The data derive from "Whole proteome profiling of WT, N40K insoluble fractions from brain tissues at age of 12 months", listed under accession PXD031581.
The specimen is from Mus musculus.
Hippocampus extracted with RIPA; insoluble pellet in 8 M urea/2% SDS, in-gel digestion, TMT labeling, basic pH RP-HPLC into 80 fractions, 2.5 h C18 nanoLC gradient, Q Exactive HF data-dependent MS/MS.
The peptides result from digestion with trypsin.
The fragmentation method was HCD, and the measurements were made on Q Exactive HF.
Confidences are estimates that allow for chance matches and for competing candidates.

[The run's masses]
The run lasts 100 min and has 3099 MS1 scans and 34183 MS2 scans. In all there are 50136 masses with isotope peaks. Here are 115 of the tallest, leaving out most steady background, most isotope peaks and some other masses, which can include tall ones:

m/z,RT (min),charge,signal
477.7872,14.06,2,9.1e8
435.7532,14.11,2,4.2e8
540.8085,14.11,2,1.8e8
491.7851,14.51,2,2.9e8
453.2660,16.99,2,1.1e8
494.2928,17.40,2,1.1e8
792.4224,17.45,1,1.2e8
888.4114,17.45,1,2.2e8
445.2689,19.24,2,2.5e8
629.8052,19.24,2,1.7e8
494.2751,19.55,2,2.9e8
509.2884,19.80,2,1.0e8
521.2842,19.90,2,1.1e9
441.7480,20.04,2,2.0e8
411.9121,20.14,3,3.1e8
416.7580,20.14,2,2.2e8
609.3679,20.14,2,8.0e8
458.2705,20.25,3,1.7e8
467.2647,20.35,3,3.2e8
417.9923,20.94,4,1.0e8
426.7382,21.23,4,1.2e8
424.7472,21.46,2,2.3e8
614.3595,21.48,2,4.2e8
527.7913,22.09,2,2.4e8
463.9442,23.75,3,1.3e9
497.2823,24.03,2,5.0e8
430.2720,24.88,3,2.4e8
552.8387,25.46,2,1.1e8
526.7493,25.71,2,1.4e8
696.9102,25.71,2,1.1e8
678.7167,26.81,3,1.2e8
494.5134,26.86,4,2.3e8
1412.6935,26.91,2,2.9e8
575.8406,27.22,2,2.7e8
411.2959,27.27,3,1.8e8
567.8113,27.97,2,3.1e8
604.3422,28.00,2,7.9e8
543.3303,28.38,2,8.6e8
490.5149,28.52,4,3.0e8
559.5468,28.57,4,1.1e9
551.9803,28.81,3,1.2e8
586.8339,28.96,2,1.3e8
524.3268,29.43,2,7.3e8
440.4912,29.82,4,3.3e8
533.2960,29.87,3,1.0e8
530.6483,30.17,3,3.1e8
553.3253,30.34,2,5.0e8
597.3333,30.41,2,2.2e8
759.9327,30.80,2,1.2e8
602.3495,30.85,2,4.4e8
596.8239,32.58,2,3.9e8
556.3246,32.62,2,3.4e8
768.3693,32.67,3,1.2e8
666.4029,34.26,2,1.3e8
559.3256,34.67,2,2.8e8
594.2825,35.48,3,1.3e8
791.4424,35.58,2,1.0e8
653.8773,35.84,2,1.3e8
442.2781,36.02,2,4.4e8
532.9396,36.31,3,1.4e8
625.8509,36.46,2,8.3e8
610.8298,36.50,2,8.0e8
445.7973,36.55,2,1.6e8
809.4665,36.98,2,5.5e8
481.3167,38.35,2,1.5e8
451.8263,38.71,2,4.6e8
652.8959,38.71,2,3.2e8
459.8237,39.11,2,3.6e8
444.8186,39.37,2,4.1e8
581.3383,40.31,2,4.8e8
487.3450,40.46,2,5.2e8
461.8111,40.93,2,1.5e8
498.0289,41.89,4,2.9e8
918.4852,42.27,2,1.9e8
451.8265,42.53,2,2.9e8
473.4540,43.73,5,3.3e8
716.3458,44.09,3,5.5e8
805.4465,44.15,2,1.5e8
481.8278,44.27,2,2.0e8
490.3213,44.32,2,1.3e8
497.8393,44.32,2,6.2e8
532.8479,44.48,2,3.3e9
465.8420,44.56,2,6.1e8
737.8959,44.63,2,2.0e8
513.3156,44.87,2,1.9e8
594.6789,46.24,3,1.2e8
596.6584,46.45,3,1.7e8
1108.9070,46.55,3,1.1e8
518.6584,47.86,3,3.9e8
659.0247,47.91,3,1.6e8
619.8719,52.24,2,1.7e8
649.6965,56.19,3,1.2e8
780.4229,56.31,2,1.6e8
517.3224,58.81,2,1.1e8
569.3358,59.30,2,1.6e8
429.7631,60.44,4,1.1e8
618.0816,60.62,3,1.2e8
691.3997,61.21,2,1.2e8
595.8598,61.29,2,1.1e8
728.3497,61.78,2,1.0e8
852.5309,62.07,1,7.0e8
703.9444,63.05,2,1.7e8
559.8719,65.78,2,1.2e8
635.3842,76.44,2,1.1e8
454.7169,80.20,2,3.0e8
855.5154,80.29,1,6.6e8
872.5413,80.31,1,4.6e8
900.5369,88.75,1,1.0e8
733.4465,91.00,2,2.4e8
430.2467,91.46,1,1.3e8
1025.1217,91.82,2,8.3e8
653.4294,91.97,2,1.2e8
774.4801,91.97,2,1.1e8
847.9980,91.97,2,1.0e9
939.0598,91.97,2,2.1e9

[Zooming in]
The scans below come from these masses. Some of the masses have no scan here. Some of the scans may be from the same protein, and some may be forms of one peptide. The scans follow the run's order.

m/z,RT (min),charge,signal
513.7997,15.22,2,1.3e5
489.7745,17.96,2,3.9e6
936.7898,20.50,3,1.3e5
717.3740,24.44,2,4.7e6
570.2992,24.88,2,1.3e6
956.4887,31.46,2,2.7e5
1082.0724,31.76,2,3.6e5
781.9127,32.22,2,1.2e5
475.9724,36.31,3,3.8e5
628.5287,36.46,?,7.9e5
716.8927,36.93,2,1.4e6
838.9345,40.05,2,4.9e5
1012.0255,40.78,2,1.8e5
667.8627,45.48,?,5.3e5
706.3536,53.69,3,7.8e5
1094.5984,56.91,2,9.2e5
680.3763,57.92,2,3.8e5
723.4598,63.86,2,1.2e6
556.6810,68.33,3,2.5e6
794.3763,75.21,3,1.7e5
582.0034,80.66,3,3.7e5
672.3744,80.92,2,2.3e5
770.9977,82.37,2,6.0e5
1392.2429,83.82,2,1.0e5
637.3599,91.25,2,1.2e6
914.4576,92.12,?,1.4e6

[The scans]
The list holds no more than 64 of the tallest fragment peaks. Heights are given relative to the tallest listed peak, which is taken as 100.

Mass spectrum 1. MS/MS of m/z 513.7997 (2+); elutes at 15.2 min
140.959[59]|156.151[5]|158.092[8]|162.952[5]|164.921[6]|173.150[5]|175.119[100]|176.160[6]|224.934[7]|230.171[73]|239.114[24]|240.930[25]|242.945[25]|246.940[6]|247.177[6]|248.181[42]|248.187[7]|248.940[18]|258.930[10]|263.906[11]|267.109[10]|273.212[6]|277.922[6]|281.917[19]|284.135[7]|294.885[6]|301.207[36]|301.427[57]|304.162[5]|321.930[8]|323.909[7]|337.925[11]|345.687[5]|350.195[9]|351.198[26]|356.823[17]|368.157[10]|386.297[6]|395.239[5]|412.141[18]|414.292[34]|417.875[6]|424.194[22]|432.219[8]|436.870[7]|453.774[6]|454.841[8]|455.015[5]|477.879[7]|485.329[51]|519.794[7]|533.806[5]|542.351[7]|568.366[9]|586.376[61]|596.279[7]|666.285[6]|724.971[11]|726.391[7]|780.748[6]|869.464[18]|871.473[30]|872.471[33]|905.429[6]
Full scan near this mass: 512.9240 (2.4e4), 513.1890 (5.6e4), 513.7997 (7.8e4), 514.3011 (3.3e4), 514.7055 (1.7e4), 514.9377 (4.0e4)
Identified fragments: 158.092: y(1)-NH3, 175.119: y(1), 230.171: whole tag, 273.212: a(1), 301.207: b(1), 304.162: y(2), 368.157: int THE, 386.297: a(2), 414.292: b(2), 424.194: y(3)-NH3, 485.329: b(3), 568.366: b(4)-H2O, 586.376: b(4), 596.279: y(5)-NH3, 726.391: y(6)
Call: [TMT6plex]-AIATHER (strong)

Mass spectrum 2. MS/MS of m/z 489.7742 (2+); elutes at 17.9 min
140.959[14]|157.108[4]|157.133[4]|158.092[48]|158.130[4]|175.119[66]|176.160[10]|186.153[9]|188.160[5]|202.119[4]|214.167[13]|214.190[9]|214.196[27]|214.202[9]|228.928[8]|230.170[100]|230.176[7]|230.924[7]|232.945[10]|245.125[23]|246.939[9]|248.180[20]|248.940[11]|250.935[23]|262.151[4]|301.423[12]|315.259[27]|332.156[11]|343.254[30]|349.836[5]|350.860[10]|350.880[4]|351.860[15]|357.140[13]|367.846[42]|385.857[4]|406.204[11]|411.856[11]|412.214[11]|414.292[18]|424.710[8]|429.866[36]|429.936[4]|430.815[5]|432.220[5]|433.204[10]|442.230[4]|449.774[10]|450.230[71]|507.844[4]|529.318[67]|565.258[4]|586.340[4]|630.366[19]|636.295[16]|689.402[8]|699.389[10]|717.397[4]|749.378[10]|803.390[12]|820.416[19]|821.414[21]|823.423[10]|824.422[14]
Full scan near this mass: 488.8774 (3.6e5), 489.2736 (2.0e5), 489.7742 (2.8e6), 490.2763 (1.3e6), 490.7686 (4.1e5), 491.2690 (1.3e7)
Identified fragments: 157.108: y(1)-H2O, 158.092: y(1)-NH3, 175.119: y(1), 230.170: whole tag, 245.125: y(2)-NH3, 262.151: y(2), 315.259: a(1), 332.156: y(3)-NH3, 343.254: b(1), 414.292: b(2), 432.220: y(4)-H2O, 433.204: y(4)-NH3, 450.230: y(4), 529.318: b(3), 565.258: y(5), 630.366: b(4), 636.295: y(6), 689.402: a(5), 699.389: b(5)-H2O, 717.397: b(5)
Call: [TMT6plex]-IADTSSR (very strong)

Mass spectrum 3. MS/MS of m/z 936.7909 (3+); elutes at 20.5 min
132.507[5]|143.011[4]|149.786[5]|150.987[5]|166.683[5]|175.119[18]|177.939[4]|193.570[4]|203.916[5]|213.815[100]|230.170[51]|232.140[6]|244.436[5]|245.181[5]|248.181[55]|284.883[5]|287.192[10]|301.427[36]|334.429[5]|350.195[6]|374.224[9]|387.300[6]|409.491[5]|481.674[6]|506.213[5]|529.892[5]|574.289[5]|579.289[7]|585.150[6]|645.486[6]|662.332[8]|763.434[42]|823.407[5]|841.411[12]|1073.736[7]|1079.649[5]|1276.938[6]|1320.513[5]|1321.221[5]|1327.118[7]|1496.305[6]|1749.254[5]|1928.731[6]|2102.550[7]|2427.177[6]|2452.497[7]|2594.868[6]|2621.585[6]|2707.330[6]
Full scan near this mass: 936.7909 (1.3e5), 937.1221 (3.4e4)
Identified fragments: nothing assigned
Call: not identified

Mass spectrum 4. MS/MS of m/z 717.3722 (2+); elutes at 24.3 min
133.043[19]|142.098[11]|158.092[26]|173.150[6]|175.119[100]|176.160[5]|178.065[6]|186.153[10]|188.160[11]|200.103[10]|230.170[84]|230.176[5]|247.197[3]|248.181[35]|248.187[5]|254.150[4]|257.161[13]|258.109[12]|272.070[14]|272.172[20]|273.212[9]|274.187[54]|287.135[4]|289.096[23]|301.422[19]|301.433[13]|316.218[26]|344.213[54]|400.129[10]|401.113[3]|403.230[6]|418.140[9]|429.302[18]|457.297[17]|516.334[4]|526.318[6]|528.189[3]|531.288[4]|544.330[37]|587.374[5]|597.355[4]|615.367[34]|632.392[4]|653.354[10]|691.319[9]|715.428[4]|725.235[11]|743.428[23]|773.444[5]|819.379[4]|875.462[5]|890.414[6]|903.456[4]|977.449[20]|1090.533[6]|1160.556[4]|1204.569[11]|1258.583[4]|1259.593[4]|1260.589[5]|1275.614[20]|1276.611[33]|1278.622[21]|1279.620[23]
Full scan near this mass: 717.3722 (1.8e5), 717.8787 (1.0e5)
Identified fragments: 133.043: imm C(cam), 158.092: y(1)-NH3, 175.119: y(1), 200.103: int AQ, 230.170: whole tag, 257.161: y(2)-NH3, 258.109: int QE, 274.187: y(2), 287.135: int SAQ, 289.096: int QC[Carbamidomethyl], 316.218: a(1), 344.213: b(1), 400.129: int C[Carbamidomethyl]QE-H2O, 403.230: y(3), 418.140: int C[Carbamidomethyl]QE, 429.302: a(2), 457.297: b(2), 516.334: a(3), 526.318: b(3)-H2O, 531.288: y(4), 544.330: b(3), 587.374: a(4), 597.355: b(4)-H2O, 615.367: b(4), 691.319: y(5), 715.428: a(5), 743.428: b(5), 819.379: y(6), 875.462: a(6), 890.414: y(7), 903.456: b(6), 977.449: y(8), 1090.533: y(9), 1160.556: b(8)
Call: [TMT6plex]-NLSAQC[Carbamidomethyl]QEVR (very strong)

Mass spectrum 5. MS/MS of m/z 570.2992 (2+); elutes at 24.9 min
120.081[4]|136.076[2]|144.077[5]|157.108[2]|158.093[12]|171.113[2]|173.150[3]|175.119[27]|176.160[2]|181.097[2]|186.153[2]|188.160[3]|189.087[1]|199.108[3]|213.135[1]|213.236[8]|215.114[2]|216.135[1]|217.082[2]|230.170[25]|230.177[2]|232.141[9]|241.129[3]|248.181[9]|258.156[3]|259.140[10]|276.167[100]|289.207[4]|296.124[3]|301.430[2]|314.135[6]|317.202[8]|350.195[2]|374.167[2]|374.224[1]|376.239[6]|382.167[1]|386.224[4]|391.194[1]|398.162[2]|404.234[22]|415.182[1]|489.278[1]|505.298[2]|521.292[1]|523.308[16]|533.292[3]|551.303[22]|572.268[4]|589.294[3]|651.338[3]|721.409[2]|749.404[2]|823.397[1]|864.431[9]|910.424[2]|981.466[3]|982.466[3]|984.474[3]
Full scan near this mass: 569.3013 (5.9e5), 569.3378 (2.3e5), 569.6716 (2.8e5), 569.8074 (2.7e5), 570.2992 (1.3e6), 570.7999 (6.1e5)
Identified fragments: 120.081: imm F, 157.108: y(1)-H2O, 158.093: y(1)-NH3, 171.113: int PT-CO, 175.119: y(1), 181.097: int PT-H2O, 189.087: int TD-CO, 199.108: int PT, 217.082: int TD, 230.170: whole tag, 258.156: y(2)-H2O, 259.140: y(2)-NH3, 276.167: y(2), 289.207: a(1), 296.124: int PTD-H2O, 314.135: int PTD, 317.202: b(1), 374.167: y(3)-NH3, 376.239: a(2), 386.224: b(2)-H2O, 391.194: y(3), 404.234: b(2), 415.182: int PTDT, 523.308: a(3), 533.292: b(3)-H2O, 551.303: b(3), 572.268: y(5)-NH3, 589.294: y(5), 721.409: a(5), 749.404: b(5), 823.397: y(7), 864.431: b(6)
Call: [TMT6plex]-SSFPTDTR (very strong)

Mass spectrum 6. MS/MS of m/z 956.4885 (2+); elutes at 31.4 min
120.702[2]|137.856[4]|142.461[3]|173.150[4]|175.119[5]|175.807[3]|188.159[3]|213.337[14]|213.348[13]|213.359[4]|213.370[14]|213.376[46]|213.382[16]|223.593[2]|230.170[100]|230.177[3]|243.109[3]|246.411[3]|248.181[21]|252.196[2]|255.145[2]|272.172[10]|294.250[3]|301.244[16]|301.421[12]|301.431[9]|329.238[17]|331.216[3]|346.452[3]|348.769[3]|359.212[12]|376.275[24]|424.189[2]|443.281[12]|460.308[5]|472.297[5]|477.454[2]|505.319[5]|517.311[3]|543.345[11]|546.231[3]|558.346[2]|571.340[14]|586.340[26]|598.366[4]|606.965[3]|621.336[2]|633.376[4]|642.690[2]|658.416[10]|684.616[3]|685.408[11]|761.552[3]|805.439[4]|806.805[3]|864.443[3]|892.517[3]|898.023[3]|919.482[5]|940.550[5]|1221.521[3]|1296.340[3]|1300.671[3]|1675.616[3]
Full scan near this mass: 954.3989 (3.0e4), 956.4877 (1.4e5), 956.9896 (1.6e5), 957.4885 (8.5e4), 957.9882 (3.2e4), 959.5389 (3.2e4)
Identified fragments: 230.170: whole tag, 301.244: a(1), 329.238: b(1), 376.275: y(1), 443.281: b(2), 505.319: y(2), 543.345: a(3), 571.340: b(3), 633.376: y(3), 805.439: b(5), 864.443: y(5), 919.482: b(6)
Call: [TMT6plex]-VNQYANEC[Carbamidomethyl]AQEK[TMT6plex] (very strong)

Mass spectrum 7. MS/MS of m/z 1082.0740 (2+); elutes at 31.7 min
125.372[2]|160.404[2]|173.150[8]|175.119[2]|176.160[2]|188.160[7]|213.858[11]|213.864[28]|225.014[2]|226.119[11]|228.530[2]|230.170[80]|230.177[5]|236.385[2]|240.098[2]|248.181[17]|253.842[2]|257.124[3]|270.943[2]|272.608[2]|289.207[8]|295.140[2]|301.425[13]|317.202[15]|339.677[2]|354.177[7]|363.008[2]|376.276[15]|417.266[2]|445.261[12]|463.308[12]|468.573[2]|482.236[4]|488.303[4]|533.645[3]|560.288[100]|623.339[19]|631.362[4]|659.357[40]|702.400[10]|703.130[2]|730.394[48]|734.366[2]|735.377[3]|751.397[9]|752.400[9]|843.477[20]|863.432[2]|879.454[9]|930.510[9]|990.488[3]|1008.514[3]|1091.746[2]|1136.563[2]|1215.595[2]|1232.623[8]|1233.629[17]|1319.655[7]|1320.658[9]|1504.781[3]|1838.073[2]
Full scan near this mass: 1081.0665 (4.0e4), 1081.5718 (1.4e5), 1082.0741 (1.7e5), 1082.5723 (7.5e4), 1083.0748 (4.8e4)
Identified fragments: 226.119: int PQ, 230.170: whole tag, 257.124: int QQ, 289.207: a(1), 317.202: b(1), 354.177: int PQQ, 376.276: y(1), 417.266: a(2), 445.261: b(2), 463.308: y(2), 482.236: int PQQQ, 560.288: b(3), 623.339: y(3), 631.362: a(4), 659.357: b(4), 702.400: a(5), 730.394: b(5), 734.366: y(4)-NH3, 751.397: y(4), 752.400: y(11)++, 843.477: b(6), 879.454: y(5), 930.510: b(7), 990.488: y(6)-NH3, 1215.595: y(8)-NH3, 1232.623: y(8), 1233.629: y(8) M+1, 1319.655: y(9), 1320.658: y(9) M+1
Call: [TMT6plex]-SQDVAISPQQQQC[Carbamidomethyl]SK[TMT6plex] isolated at M+1 (strong)

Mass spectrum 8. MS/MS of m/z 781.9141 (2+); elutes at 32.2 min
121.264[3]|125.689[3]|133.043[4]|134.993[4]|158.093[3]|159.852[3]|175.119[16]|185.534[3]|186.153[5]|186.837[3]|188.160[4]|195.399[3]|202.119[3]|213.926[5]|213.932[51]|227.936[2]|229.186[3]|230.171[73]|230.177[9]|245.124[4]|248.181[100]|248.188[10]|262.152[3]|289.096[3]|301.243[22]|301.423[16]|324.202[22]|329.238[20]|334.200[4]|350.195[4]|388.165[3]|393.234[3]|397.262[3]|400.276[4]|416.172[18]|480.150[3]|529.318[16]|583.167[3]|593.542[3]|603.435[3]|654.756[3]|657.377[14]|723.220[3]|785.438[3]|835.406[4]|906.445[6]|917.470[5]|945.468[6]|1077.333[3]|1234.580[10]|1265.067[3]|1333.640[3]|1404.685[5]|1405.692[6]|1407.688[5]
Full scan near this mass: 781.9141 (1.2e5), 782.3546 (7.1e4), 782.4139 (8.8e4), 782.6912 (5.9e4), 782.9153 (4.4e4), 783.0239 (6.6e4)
Identified fragments: 133.043: imm C(cam), 158.093: y(1)-NH3, 175.119: y(1), 230.171: whole tag, 245.124: y(2)-NH3, 262.152: y(2), 289.096: int AGC[Carbamidomethyl], 301.243: a(1), 329.238: b(1), 388.165: int AGC[Carbamidomethyl]V, 400.276: b(2), 529.318: b(3), 657.377: b(4), 785.438: b(6), 835.406: y(8), 906.445: y(9), 917.470: a(7), 945.468: b(7), 1234.580: y(12)
Call: [TMT6plex]-VAEQAGC[Carbamidomethyl]VVSASR (very strong)

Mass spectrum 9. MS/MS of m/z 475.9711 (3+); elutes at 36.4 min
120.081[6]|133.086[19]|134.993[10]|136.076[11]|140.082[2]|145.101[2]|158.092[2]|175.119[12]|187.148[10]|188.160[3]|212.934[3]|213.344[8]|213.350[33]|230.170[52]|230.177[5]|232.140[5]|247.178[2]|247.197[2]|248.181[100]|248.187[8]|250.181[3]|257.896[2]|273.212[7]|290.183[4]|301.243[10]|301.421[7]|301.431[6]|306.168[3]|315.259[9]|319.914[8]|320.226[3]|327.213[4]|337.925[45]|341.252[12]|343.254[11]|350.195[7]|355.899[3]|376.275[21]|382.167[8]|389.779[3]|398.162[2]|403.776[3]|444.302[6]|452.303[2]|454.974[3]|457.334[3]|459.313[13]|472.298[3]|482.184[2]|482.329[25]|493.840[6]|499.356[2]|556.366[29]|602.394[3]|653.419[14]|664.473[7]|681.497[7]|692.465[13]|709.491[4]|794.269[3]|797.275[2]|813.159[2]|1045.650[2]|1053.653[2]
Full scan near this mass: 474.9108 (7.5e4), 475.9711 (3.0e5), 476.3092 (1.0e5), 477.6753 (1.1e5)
Identified fragments: 230.170: whole tag, 250.181: b(2)++, 315.259: a(1), 343.254: b(1), 376.275: y(1), 403.776: b(5)++, 452.303: b(6)++, 459.313: y(2)-CH4SO, 482.329: b(2)-NH3, 499.356: b(2), 556.366: y(3)-CH4SO, 653.419: y(4)-CH4SO, 681.497: a(4), 692.465: b(4)-NH3, 709.491: b(4)
Call: [TMT6plex]-IRPLPPM[Oxidation]K[TMT6plex] (strong)

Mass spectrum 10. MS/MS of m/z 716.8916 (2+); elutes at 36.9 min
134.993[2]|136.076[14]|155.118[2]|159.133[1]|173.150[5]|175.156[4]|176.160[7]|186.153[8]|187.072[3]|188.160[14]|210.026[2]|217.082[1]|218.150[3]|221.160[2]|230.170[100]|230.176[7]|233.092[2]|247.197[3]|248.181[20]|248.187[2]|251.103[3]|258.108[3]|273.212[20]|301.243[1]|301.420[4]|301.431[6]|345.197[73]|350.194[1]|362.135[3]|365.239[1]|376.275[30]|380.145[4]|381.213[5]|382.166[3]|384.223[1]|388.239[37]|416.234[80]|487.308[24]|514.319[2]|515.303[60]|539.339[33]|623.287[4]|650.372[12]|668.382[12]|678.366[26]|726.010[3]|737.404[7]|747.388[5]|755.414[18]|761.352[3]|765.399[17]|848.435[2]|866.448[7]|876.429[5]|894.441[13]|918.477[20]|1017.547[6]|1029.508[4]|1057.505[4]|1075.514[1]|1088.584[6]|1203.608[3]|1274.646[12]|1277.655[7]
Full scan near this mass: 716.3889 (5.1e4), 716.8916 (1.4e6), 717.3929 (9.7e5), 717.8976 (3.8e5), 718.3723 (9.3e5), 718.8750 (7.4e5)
Identified fragments: 136.076: imm Y, 217.082: int SE, 230.170: whole tag, 233.092: int YS-H2O, 251.103: int YS, 345.197: b(1), 362.135: int YSE-H2O, 376.275: y(1), 380.145: int YSE, 388.239: a(2), 416.234: b(2), 487.308: a(3), 515.303: b(3), 539.339: y(2), 650.372: y(3)-H2O, 668.382: y(3), 678.366: b(4), 737.404: y(4)-H2O, 747.388: b(5)-H2O, 755.414: y(4), 765.399: b(5), 866.448: a(6), 876.429: b(6)-H2O, 894.441: b(6), 918.477: y(5), 1017.547: y(6), 1029.508: a(7), 1057.505: b(7), 1088.584: y(7)
Call: [TMT6plex]-DAVYSEYK[TMT6plex] (very strong)

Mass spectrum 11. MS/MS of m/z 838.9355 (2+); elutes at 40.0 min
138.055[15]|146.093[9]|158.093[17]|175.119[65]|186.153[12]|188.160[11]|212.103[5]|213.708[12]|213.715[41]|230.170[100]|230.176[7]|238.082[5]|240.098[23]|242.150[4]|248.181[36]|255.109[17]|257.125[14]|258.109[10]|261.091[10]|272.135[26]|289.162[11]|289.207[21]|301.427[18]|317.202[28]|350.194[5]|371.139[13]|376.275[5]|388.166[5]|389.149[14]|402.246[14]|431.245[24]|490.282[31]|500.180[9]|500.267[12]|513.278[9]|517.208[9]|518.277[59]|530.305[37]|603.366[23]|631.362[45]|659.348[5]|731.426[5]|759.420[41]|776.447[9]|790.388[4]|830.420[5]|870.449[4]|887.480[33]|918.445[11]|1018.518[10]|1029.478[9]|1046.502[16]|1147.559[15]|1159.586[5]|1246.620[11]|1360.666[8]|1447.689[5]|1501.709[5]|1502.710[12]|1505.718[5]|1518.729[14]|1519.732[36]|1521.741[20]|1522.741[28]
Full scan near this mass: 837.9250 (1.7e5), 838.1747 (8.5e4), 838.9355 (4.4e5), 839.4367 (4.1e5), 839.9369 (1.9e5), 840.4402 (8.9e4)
Identified fragments: 158.093: y(1)-NH3, 175.119: y(1), 230.170: whole tag, 240.098: int EQ-H2O, 242.150: int IQ, 257.125: int QQ, 258.109: int EQ, 261.091: int ME, 272.135: y(2)-NH3, 289.162: y(2), 289.207: a(1), 317.202: b(1), 371.139: int QME-H2O, 388.166: int QQM, 389.149: int QME, 402.246: y(3), 431.245: b(2), 490.282: a(3), 500.267: b(3)-H2O, 513.278: y(4)-NH3, 517.208: int QQME, 518.277: b(3), 530.305: y(4), 603.366: a(4), 631.362: b(4), 659.348: y(5), 731.426: a(5), 759.420: b(5), 790.388: y(6), 830.420: parent-NH3++, 870.449: b(6)-NH3, 887.480: b(6), 918.445: y(7), 1018.518: b(7), 1029.478: y(8)-NH3, 1046.502: y(8), 1147.559: b(8), 1159.586: y(9), 1246.620: y(10), 1360.666: y(11)
Call: [TMT6plex]-SNSIQQMEQLNR (very strong)

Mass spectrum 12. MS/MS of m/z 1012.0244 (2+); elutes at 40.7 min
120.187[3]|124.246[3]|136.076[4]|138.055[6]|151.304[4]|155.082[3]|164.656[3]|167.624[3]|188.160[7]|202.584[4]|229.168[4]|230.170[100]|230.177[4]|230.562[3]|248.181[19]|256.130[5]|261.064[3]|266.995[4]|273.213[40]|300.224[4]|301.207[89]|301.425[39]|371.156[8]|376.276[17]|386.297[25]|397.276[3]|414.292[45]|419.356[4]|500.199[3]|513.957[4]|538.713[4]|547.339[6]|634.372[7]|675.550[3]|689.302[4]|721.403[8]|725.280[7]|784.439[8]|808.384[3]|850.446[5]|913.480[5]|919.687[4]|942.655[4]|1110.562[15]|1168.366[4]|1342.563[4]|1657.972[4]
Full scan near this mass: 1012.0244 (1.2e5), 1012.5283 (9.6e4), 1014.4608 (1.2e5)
Identified fragments: 136.076: imm Y, 155.082: int PG, 230.170: whole tag, 256.130: int PGT, 273.213: a(1), 301.207: b(1), 371.156: int PGTD, 376.276: y(1), 386.297: a(2), 414.292: b(2), 500.199: int PGTDE, 547.339: y(3), 634.372: y(4), 721.403: y(5), 784.439: b(6), 850.446: y(6), 913.480: b(7), 1110.562: y(8)
Call: [TMT6plex]-ALPGTDEPYESSGNK[TMT6plex] (very strong)

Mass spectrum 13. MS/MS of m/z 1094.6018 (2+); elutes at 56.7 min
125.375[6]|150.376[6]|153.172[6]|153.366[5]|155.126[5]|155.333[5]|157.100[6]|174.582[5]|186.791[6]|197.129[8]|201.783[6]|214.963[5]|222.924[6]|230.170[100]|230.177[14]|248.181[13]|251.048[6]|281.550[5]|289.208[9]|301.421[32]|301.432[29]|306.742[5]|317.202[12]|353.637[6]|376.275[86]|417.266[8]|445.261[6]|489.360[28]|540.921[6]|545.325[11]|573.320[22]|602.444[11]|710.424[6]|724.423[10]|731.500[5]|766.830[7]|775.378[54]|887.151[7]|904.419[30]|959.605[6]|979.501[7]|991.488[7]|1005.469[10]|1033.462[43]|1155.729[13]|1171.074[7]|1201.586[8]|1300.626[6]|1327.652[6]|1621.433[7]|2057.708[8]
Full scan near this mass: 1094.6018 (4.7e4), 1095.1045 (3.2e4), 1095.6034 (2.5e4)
Identified fragments: 197.129: int PV, 230.170: whole tag, 289.208: a(1), 317.202: b(1), 376.275: y(1), 417.266: a(2), 445.261: b(2), 489.360: y(2), 545.325: a(3), 573.320: b(3), 602.444: y(3), 775.378: b(5), 904.419: b(6), 959.605: y(7), 1005.469: a(7), 1033.462: b(7), 1155.729: y(9), 1300.626: b(10)
Call: [TMT6plex]-SQQSDEEPVAASQLLK[TMT6plex] (very strong)

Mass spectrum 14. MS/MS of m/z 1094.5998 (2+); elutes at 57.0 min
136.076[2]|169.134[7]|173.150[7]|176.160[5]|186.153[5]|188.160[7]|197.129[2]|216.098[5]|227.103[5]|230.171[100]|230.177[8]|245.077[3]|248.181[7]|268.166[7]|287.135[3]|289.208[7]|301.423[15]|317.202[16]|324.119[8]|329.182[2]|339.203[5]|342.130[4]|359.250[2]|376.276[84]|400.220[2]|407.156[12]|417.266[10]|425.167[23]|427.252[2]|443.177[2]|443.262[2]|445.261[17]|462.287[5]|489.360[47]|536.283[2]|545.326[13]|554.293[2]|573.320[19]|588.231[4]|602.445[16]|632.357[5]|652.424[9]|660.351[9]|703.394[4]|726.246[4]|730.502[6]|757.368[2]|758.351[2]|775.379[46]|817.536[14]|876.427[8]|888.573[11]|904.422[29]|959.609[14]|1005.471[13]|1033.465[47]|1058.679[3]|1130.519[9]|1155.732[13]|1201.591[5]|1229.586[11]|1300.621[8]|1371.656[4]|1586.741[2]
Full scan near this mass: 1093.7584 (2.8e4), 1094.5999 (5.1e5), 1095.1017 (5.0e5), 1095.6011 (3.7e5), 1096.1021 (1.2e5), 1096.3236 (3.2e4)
The same precursor as scan 13 and at about the same time. Shared peaks include scan 13's b(6), b(7), b(10), y(1), y(2), y(3), y(7) and y(9).
Identified fragments: 169.134: int PV-CO, 197.129: int PV, 216.098: int QS, 227.103: int EP, 230.171: whole tag, 245.077: int DE, 268.166: int PVA, 287.135: int ASQ, 289.208: a(1), 317.202: b(1), 329.182: int SQL, 339.203: int PVAA, 359.250: y(1)-NH3, 376.276: y(1), 400.220: int ASQL, 417.266: a(2), 427.252: b(2)-H2O, 445.261: b(2), 489.360: y(2), 545.326: a(3), 554.293: int PVAASQ, 573.320: b(3), 602.445: y(3), 632.357: a(4), 660.351: b(4), 730.502: y(4), 757.368: b(5)-H2O, 758.351: b(5)-NH3, 775.379: b(5), 817.536: y(5), 876.427: a(6), 888.573: y(6), 904.422: b(6), 959.609: y(7), 1005.471: a(7), 1033.465: b(7), 1058.679: y(8), 1130.519: b(8), 1155.732: y(9), 1201.591: a(9), 1229.586: b(9), 1300.621: b(10), 1371.656: b(11), 1586.741: b(13)
Call: [TMT6plex]-SQQSDEEPVAASQLLK[TMT6plex] (very strong)

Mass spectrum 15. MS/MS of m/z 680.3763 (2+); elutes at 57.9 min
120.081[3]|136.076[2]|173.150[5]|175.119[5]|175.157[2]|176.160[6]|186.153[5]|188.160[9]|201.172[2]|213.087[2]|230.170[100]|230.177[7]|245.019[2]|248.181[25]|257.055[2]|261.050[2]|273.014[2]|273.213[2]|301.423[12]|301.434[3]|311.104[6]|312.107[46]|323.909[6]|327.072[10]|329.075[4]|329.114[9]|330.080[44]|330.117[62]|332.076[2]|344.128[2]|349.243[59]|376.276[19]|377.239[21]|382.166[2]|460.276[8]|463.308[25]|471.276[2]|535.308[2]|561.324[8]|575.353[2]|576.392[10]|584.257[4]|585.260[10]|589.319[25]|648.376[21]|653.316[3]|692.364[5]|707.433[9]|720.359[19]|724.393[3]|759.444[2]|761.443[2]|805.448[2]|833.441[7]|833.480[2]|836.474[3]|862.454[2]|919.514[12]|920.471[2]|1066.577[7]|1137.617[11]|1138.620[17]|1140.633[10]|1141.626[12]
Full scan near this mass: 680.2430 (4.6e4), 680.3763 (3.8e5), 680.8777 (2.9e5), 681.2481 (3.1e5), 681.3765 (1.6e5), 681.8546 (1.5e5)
Identified fragments: 120.081: imm F, 230.170: whole tag, 349.243: a(1), 376.276: y(1), 377.239: b(1), 460.276: b(2)-CH4SO, 463.308: y(2), 576.392: y(3), 589.319: b(3)-CH4SO, 648.376: parent-CH4SO++, 653.316: b(3), 707.433: y(4), 720.359: b(4)-CH4SO, 833.441: b(5)-CH4SO, 836.474: y(5), 919.514: y(6)-CH4SO, 920.471: b(6)-CH4SO
Call: [TMT6plex]-FM[Oxidation]EMLSK[TMT6plex] (very strong)

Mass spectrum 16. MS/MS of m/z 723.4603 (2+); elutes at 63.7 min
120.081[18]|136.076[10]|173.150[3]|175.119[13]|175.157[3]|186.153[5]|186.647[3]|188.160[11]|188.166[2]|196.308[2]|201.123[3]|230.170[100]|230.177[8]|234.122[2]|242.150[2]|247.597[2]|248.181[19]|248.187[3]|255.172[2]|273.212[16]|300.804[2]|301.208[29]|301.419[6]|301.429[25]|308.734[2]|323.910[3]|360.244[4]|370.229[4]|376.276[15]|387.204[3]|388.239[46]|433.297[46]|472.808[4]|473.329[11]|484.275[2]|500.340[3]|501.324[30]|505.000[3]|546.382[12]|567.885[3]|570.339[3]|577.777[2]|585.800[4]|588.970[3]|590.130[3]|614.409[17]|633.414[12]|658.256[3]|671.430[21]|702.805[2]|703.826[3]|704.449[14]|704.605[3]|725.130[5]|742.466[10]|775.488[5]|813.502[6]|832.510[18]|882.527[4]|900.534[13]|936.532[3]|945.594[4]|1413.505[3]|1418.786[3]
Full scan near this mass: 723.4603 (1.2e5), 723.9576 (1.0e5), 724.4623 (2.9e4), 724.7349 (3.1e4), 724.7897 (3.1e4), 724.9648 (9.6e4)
Identified fragments: 201.123: int SI, 230.170: whole tag, 242.150: int LGA, 273.212: a(1), 301.208: b(1), 360.244: a(2), 370.229: b(2)-H2O, 376.276: y(1), 388.239: b(2), 433.297: y(2), 473.329: a(3), 501.324: b(3), 546.382: y(3), 614.409: b(4), 633.414: y(4), 671.430: b(5), 704.449: y(5), 742.466: b(6), 775.488: y(6), 813.502: b(7), 832.510: y(7), 882.527: b(8)-H2O, 900.534: b(8), 945.594: y(8)
Call: [TMT6plex]-ASILGAASIGK[TMT6plex] (very strong)

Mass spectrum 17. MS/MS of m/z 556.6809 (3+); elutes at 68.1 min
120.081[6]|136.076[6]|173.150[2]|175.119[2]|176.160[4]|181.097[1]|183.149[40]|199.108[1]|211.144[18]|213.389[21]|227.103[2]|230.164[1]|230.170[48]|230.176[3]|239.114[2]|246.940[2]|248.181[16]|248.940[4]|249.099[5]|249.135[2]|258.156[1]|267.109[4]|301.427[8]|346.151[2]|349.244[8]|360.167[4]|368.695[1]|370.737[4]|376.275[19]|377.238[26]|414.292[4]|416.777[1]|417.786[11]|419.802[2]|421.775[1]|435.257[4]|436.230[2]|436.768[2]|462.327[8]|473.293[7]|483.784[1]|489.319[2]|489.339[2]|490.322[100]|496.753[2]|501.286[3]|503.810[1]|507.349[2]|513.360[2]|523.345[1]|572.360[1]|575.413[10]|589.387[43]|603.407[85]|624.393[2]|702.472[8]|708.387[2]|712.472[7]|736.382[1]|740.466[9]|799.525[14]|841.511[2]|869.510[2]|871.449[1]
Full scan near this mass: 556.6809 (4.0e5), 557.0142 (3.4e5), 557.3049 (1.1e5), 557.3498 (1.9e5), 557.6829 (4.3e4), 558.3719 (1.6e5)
Identified fragments: 120.081: imm F, 183.149: int PI-CO, 199.108: int EP-CO, 211.144: int PI, 227.103: int EP, 230.170: whole tag, 239.114: int HE-CO, 249.099: int HE-H2O, 267.109: int HE, 349.244: a(1), 370.737: b(4)++, 376.275: y(1), 377.238: b(1), 435.257: b(5)++, 462.327: a(2), 473.293: y(2)-NH3, 483.784: b(6)++, 490.322: b(2), 572.360: y(3)-NH3, 575.413: a(3), 589.387: y(3), 603.407: b(3), 702.472: y(4), 712.472: a(4), 740.466: b(4), 799.525: y(5), 841.511: a(5), 869.510: b(5)
Call: [TMT6plex]-FLLHEPIVNK[TMT6plex] (very strong)

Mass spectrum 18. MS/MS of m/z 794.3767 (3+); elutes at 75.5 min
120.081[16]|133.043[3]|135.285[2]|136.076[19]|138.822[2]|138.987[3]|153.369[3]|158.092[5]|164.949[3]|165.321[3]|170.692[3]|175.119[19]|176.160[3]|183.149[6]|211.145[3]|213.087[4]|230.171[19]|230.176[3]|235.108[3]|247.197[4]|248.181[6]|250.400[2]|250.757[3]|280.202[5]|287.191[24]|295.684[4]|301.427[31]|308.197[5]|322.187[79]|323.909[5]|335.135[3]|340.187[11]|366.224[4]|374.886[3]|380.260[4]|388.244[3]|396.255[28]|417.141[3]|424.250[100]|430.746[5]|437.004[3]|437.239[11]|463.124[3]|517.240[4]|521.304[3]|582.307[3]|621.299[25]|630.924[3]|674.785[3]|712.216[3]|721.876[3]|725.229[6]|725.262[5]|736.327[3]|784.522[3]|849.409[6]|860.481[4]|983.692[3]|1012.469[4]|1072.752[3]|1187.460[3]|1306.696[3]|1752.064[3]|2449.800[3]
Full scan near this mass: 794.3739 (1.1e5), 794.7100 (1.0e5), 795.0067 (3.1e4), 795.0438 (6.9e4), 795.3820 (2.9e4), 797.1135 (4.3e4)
Identified fragments: 120.081: imm F, 133.043: imm C(cam), 136.076: imm Y, 158.092: y(1)-NH3, 175.119: y(1), 183.149: int PL-CO, 211.145: int PL, 213.087: int PD, 230.171: whole tag, 235.108: int FS, 287.191: b(1), 308.197: int PPL, 322.187: y(2), 340.187: int PLE, 366.224: b(5)++, 396.255: a(2), 424.250: b(2), 430.746: b(6)++, 437.239: int PPLE, 517.240: y(4)-NH3, 521.304: b(3), 621.299: y(5), 736.327: y(6), 849.409: y(7), 860.481: b(6), 1012.469: y(8)
Call: [TMT6plex]-GHPPLEFSDC[Carbamidomethyl]YLDSPDFR (very strong)

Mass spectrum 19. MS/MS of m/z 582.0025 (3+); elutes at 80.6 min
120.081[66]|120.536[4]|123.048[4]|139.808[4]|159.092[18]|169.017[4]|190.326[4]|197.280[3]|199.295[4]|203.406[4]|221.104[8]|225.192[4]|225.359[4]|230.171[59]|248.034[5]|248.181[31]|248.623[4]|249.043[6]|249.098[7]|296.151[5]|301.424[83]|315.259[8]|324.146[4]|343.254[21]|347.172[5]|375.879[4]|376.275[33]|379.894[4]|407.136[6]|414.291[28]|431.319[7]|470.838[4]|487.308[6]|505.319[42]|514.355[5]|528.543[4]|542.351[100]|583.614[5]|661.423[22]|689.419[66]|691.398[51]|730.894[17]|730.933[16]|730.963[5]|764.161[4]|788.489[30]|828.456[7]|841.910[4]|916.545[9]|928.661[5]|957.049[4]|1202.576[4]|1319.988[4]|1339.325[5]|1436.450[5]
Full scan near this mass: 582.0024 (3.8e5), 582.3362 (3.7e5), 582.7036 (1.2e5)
Identified fragments: 120.081: imm F, 159.092: imm W, 230.171: whole tag, 296.151: int HW-CO, 315.259: a(1), 324.146: int HW, 343.254: b(1), 347.172: int AQF, 376.275: y(1), 414.291: b(2), 487.308: y(2)-H2O, 505.319: y(2), 514.355: a(3), 542.351: b(3), 661.423: a(4), 689.419: b(4), 691.398: y(3), 788.489: b(5), 828.456: y(4), 916.545: b(6)
Call: [TMT6plex]-LAQFVQHWEK[TMT6plex] (very strong)

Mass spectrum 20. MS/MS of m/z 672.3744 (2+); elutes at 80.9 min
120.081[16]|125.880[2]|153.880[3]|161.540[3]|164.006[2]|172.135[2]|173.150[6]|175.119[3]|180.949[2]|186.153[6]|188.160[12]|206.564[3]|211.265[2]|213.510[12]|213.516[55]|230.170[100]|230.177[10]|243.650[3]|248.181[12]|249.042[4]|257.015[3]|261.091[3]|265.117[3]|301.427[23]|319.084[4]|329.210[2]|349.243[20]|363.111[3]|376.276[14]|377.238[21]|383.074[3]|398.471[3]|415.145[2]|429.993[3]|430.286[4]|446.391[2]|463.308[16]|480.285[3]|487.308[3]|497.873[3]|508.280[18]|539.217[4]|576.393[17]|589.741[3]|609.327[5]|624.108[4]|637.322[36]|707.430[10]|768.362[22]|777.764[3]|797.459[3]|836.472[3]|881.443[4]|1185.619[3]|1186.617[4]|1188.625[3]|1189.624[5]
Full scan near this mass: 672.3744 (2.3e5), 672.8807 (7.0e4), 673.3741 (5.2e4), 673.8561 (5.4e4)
Relative to scan 15, this peptide measures about 16.00 Da lighter. Recurring here: scan 15's b(1), y(1), y(2), y(3), y(4) and y(5). Shifted by that mass: scan 15's b(3) to 637.322.
Identified fragments: 120.081: imm F, 230.170: whole tag, 349.243: a(1), 376.276: y(1), 377.238: b(1), 463.308: y(2), 480.285: a(2), 508.280: b(2), 576.393: y(3), 609.327: a(3), 637.322: b(3), 707.430: y(4), 768.362: b(4), 836.472: y(5), 881.443: b(5)
Call: [TMT6plex]-FMEMLSK[TMT6plex] (strong)

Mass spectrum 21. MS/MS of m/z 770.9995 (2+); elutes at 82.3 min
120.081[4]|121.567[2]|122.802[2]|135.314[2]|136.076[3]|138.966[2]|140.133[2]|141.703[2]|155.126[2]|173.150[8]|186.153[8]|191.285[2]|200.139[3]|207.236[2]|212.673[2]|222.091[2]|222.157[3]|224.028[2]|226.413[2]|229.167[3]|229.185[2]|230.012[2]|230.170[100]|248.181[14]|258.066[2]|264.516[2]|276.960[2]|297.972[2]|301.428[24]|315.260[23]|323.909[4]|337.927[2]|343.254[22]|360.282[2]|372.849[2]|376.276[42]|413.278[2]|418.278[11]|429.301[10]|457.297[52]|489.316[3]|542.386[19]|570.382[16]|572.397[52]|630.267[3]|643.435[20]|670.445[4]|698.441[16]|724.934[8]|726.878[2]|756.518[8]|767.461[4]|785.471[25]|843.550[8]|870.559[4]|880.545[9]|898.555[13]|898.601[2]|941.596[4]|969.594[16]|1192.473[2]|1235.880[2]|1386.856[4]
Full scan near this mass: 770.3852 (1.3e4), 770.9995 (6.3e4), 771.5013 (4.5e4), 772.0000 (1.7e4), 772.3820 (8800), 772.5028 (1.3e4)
Identified fragments: 230.170: whole tag, 315.260: a(1), 343.254: b(1), 376.276: y(1), 413.278: y(6)-H2O++, 429.301: a(2), 457.297: b(2), 542.386: a(3), 570.382: b(3), 572.397: y(3), 643.435: y(4), 670.445: a(4), 698.441: b(4), 756.518: y(5), 767.461: b(5)-H2O, 785.471: b(5), 843.550: y(6), 870.559: a(6), 880.545: b(6)-H2O, 898.555: b(6), 941.596: a(7), 969.594: b(7)
Call: [TMT6plex]-LNIQSLAPVK[TMT6plex] (very strong)

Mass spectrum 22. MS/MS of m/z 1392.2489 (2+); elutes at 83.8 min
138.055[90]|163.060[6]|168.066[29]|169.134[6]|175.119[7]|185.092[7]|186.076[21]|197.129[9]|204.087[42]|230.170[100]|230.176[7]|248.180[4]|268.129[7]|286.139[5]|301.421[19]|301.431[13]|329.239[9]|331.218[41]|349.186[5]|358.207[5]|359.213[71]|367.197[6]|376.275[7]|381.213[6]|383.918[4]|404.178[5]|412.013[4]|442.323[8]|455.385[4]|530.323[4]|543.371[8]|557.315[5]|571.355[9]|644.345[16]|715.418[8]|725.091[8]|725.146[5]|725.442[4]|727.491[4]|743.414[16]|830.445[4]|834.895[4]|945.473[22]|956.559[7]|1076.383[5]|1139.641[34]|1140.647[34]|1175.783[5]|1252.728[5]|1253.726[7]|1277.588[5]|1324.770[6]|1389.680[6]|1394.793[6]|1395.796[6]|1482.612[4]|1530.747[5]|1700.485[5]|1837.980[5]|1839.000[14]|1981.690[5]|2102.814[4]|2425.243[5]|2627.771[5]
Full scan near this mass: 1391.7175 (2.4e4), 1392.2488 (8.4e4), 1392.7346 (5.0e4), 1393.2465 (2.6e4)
Identified fragments: 175.119: y(1), 230.170: whole tag, 268.129: int PTS-H2O, 286.139: int PTS, 331.218: a(1), 358.207: y(3)-NH3, 359.213: b(1), 381.213: int PSPV, 557.315: b(3), 571.355: y(5), 644.345: b(4), 715.418: a(5), 743.414: b(5), 830.445: b(6), 945.473: b(7), 1139.641: y(11), 1140.647: y(11) M+1, 1252.728: y(12), 1253.726: y(12) M+1, 1394.793: y(14), 1395.796: y(14) M+1, 1530.747: b(13)
Call: [TMT6plex]-EPTSVSDSENIAAIPSPVTSPVLSR isolated at M+1 (strong); [TMT6plex]-EPTSVSDSEN[Deamidated]IAAIPSPVTSPVLSR (very weak)

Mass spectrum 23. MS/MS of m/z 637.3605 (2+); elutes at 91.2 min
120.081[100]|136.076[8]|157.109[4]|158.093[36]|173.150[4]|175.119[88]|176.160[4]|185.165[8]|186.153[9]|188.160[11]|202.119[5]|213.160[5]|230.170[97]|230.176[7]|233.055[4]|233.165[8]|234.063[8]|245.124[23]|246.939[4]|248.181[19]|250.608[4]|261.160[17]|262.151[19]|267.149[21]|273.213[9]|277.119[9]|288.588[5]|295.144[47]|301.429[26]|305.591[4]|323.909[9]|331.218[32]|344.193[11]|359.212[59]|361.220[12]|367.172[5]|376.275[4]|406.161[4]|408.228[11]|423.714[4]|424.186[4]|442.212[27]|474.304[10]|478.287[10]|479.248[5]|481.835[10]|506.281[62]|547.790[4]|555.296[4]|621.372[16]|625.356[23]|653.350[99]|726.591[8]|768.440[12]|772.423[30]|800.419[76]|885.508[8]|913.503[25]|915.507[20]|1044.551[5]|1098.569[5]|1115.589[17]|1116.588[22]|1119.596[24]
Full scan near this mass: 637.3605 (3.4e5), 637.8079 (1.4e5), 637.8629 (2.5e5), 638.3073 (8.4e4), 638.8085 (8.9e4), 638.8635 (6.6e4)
Identified fragments: 120.081: imm F, 157.109: y(1)-H2O, 158.093: y(1)-NH3, 175.119: y(1), 185.165: int LV-CO, 213.160: int LV, 230.170: whole tag, 233.165: int FL-CO, 245.124: y(2)-NH3, 261.160: int FL, 262.151: y(2), 267.149: int FF-CO, 295.144: int FF, 331.218: a(1), 344.193: y(3)-NH3, 359.212: b(1), 361.220: y(3), 408.228: int FFL, 442.212: int FFF, 474.304: y(4), 478.287: a(2), 506.281: b(2), 555.296: int FFFL, 621.372: y(5), 625.356: a(3), 653.350: b(3), 768.440: y(6), 772.423: a(4), 800.419: b(4), 885.508: a(5), 913.503: b(5), 915.507: y(7)
Call: [TMT6plex]-EFFFLVSR (very strong)

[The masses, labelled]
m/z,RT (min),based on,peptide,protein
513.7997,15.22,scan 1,[TMT6plex]-AIATHER,Wdr6
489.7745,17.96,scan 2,[TMT6plex]-IADTSSR,Ubr4
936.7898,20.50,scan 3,unassigned,-
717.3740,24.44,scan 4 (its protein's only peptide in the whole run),[TMT6plex]-NLSAQC[Carbamidomethyl]QEVR,Arhgef7 (rests on one peptide)
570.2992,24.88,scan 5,[TMT6plex]-SSFPTDTR,Hecw2
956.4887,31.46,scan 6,[TMT6plex]-VNQYANEC[Carbamidomethyl]AQEK[TMT6plex],Spta1
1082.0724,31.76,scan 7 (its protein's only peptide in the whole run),[TMT6plex]-SQDVAISPQQQQC[Carbamidomethyl]SK[TMT6plex] isolated at M+1,Edc3 (rests on one peptide)
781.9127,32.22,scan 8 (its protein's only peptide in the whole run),[TMT6plex]-VAEQAGC[Carbamidomethyl]VVSASR,Tysnd1 (rests on one peptide)
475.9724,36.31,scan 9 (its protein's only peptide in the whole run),[TMT6plex]-IRPLPPM[Oxidation]K[TMT6plex],Mrpl2 (rests on one peptide)
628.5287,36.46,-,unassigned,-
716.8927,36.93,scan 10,[TMT6plex]-DAVYSEYK[TMT6plex],Dlg5
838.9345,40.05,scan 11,[TMT6plex]-SNSIQQMEQLNR,Hecw2
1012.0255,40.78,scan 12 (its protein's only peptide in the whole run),[TMT6plex]-ALPGTDEPYESSGNK[TMT6plex],Ift88 (rests on one peptide)
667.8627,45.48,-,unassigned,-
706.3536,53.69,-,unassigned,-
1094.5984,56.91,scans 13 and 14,[TMT6plex]-SQQSDEEPVAASQLLK[TMT6plex],Ubr4
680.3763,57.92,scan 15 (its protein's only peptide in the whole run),[TMT6plex]-FM[Oxidation]EMLSK[TMT6plex],Ap1b1 (rests on one peptide)
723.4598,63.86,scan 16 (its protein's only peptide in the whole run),[TMT6plex]-ASILGAASIGK[TMT6plex],Ddhd1 (rests on one peptide)
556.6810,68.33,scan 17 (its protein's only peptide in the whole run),[TMT6plex]-FLLHEPIVNK[TMT6plex],Pes1 (rests on one peptide)
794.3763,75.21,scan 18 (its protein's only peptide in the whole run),[TMT6plex]-GHPPLEFSDC[Carbamidomethyl]YLDSPDFR,Ophn1 (rests on one peptide)
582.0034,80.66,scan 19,[TMT6plex]-LAQFVQHWEK[TMT6plex],Spta1
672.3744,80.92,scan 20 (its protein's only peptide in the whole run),[TMT6plex]-FMEMLSK[TMT6plex],Ap1b1 (rests on one peptide)
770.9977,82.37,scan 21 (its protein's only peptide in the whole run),[TMT6plex]-LNIQSLAPVK[TMT6plex],Prx (rests on one peptide)
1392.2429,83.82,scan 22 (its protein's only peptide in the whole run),[TMT6plex]-EPTSVSDSENIAAIPSPVTSPVLSR isolated at M+1,Ddhd1 (rests on one peptide)
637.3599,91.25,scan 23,[TMT6plex]-EFFFLVSR,Hecw2
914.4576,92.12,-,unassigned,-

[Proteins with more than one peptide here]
- Scans 2, 13 and 14: 2 peptides of E3 ubiquitin-protein ligase UBR4 (Ubr4, A2AN08). These scans cover residues 3108-3123 and 3171-3177 of its 5180 residues.
- Scans 5, 11 and 23: 3 peptides of E3 ubiquitin-protein ligase HECW2 (Hecw2, Q6I6G8). These scans cover residues 448-455, 856-867 and 1270-1277 of its 1578 residues.
- Scans 6 and 19: 2 peptides of Spectrin alpha chain, erythrocytic 1 (Spta1, P08032). These scans cover residues 215-226 and 1792-1801 of its 2415 residues.
- Scans 16 and 22: 2 peptides of DDHD domain containing 1 (Ddhd1, F8WIJ5). These scans cover residues 726-750 and 763-773 of its 918 residues.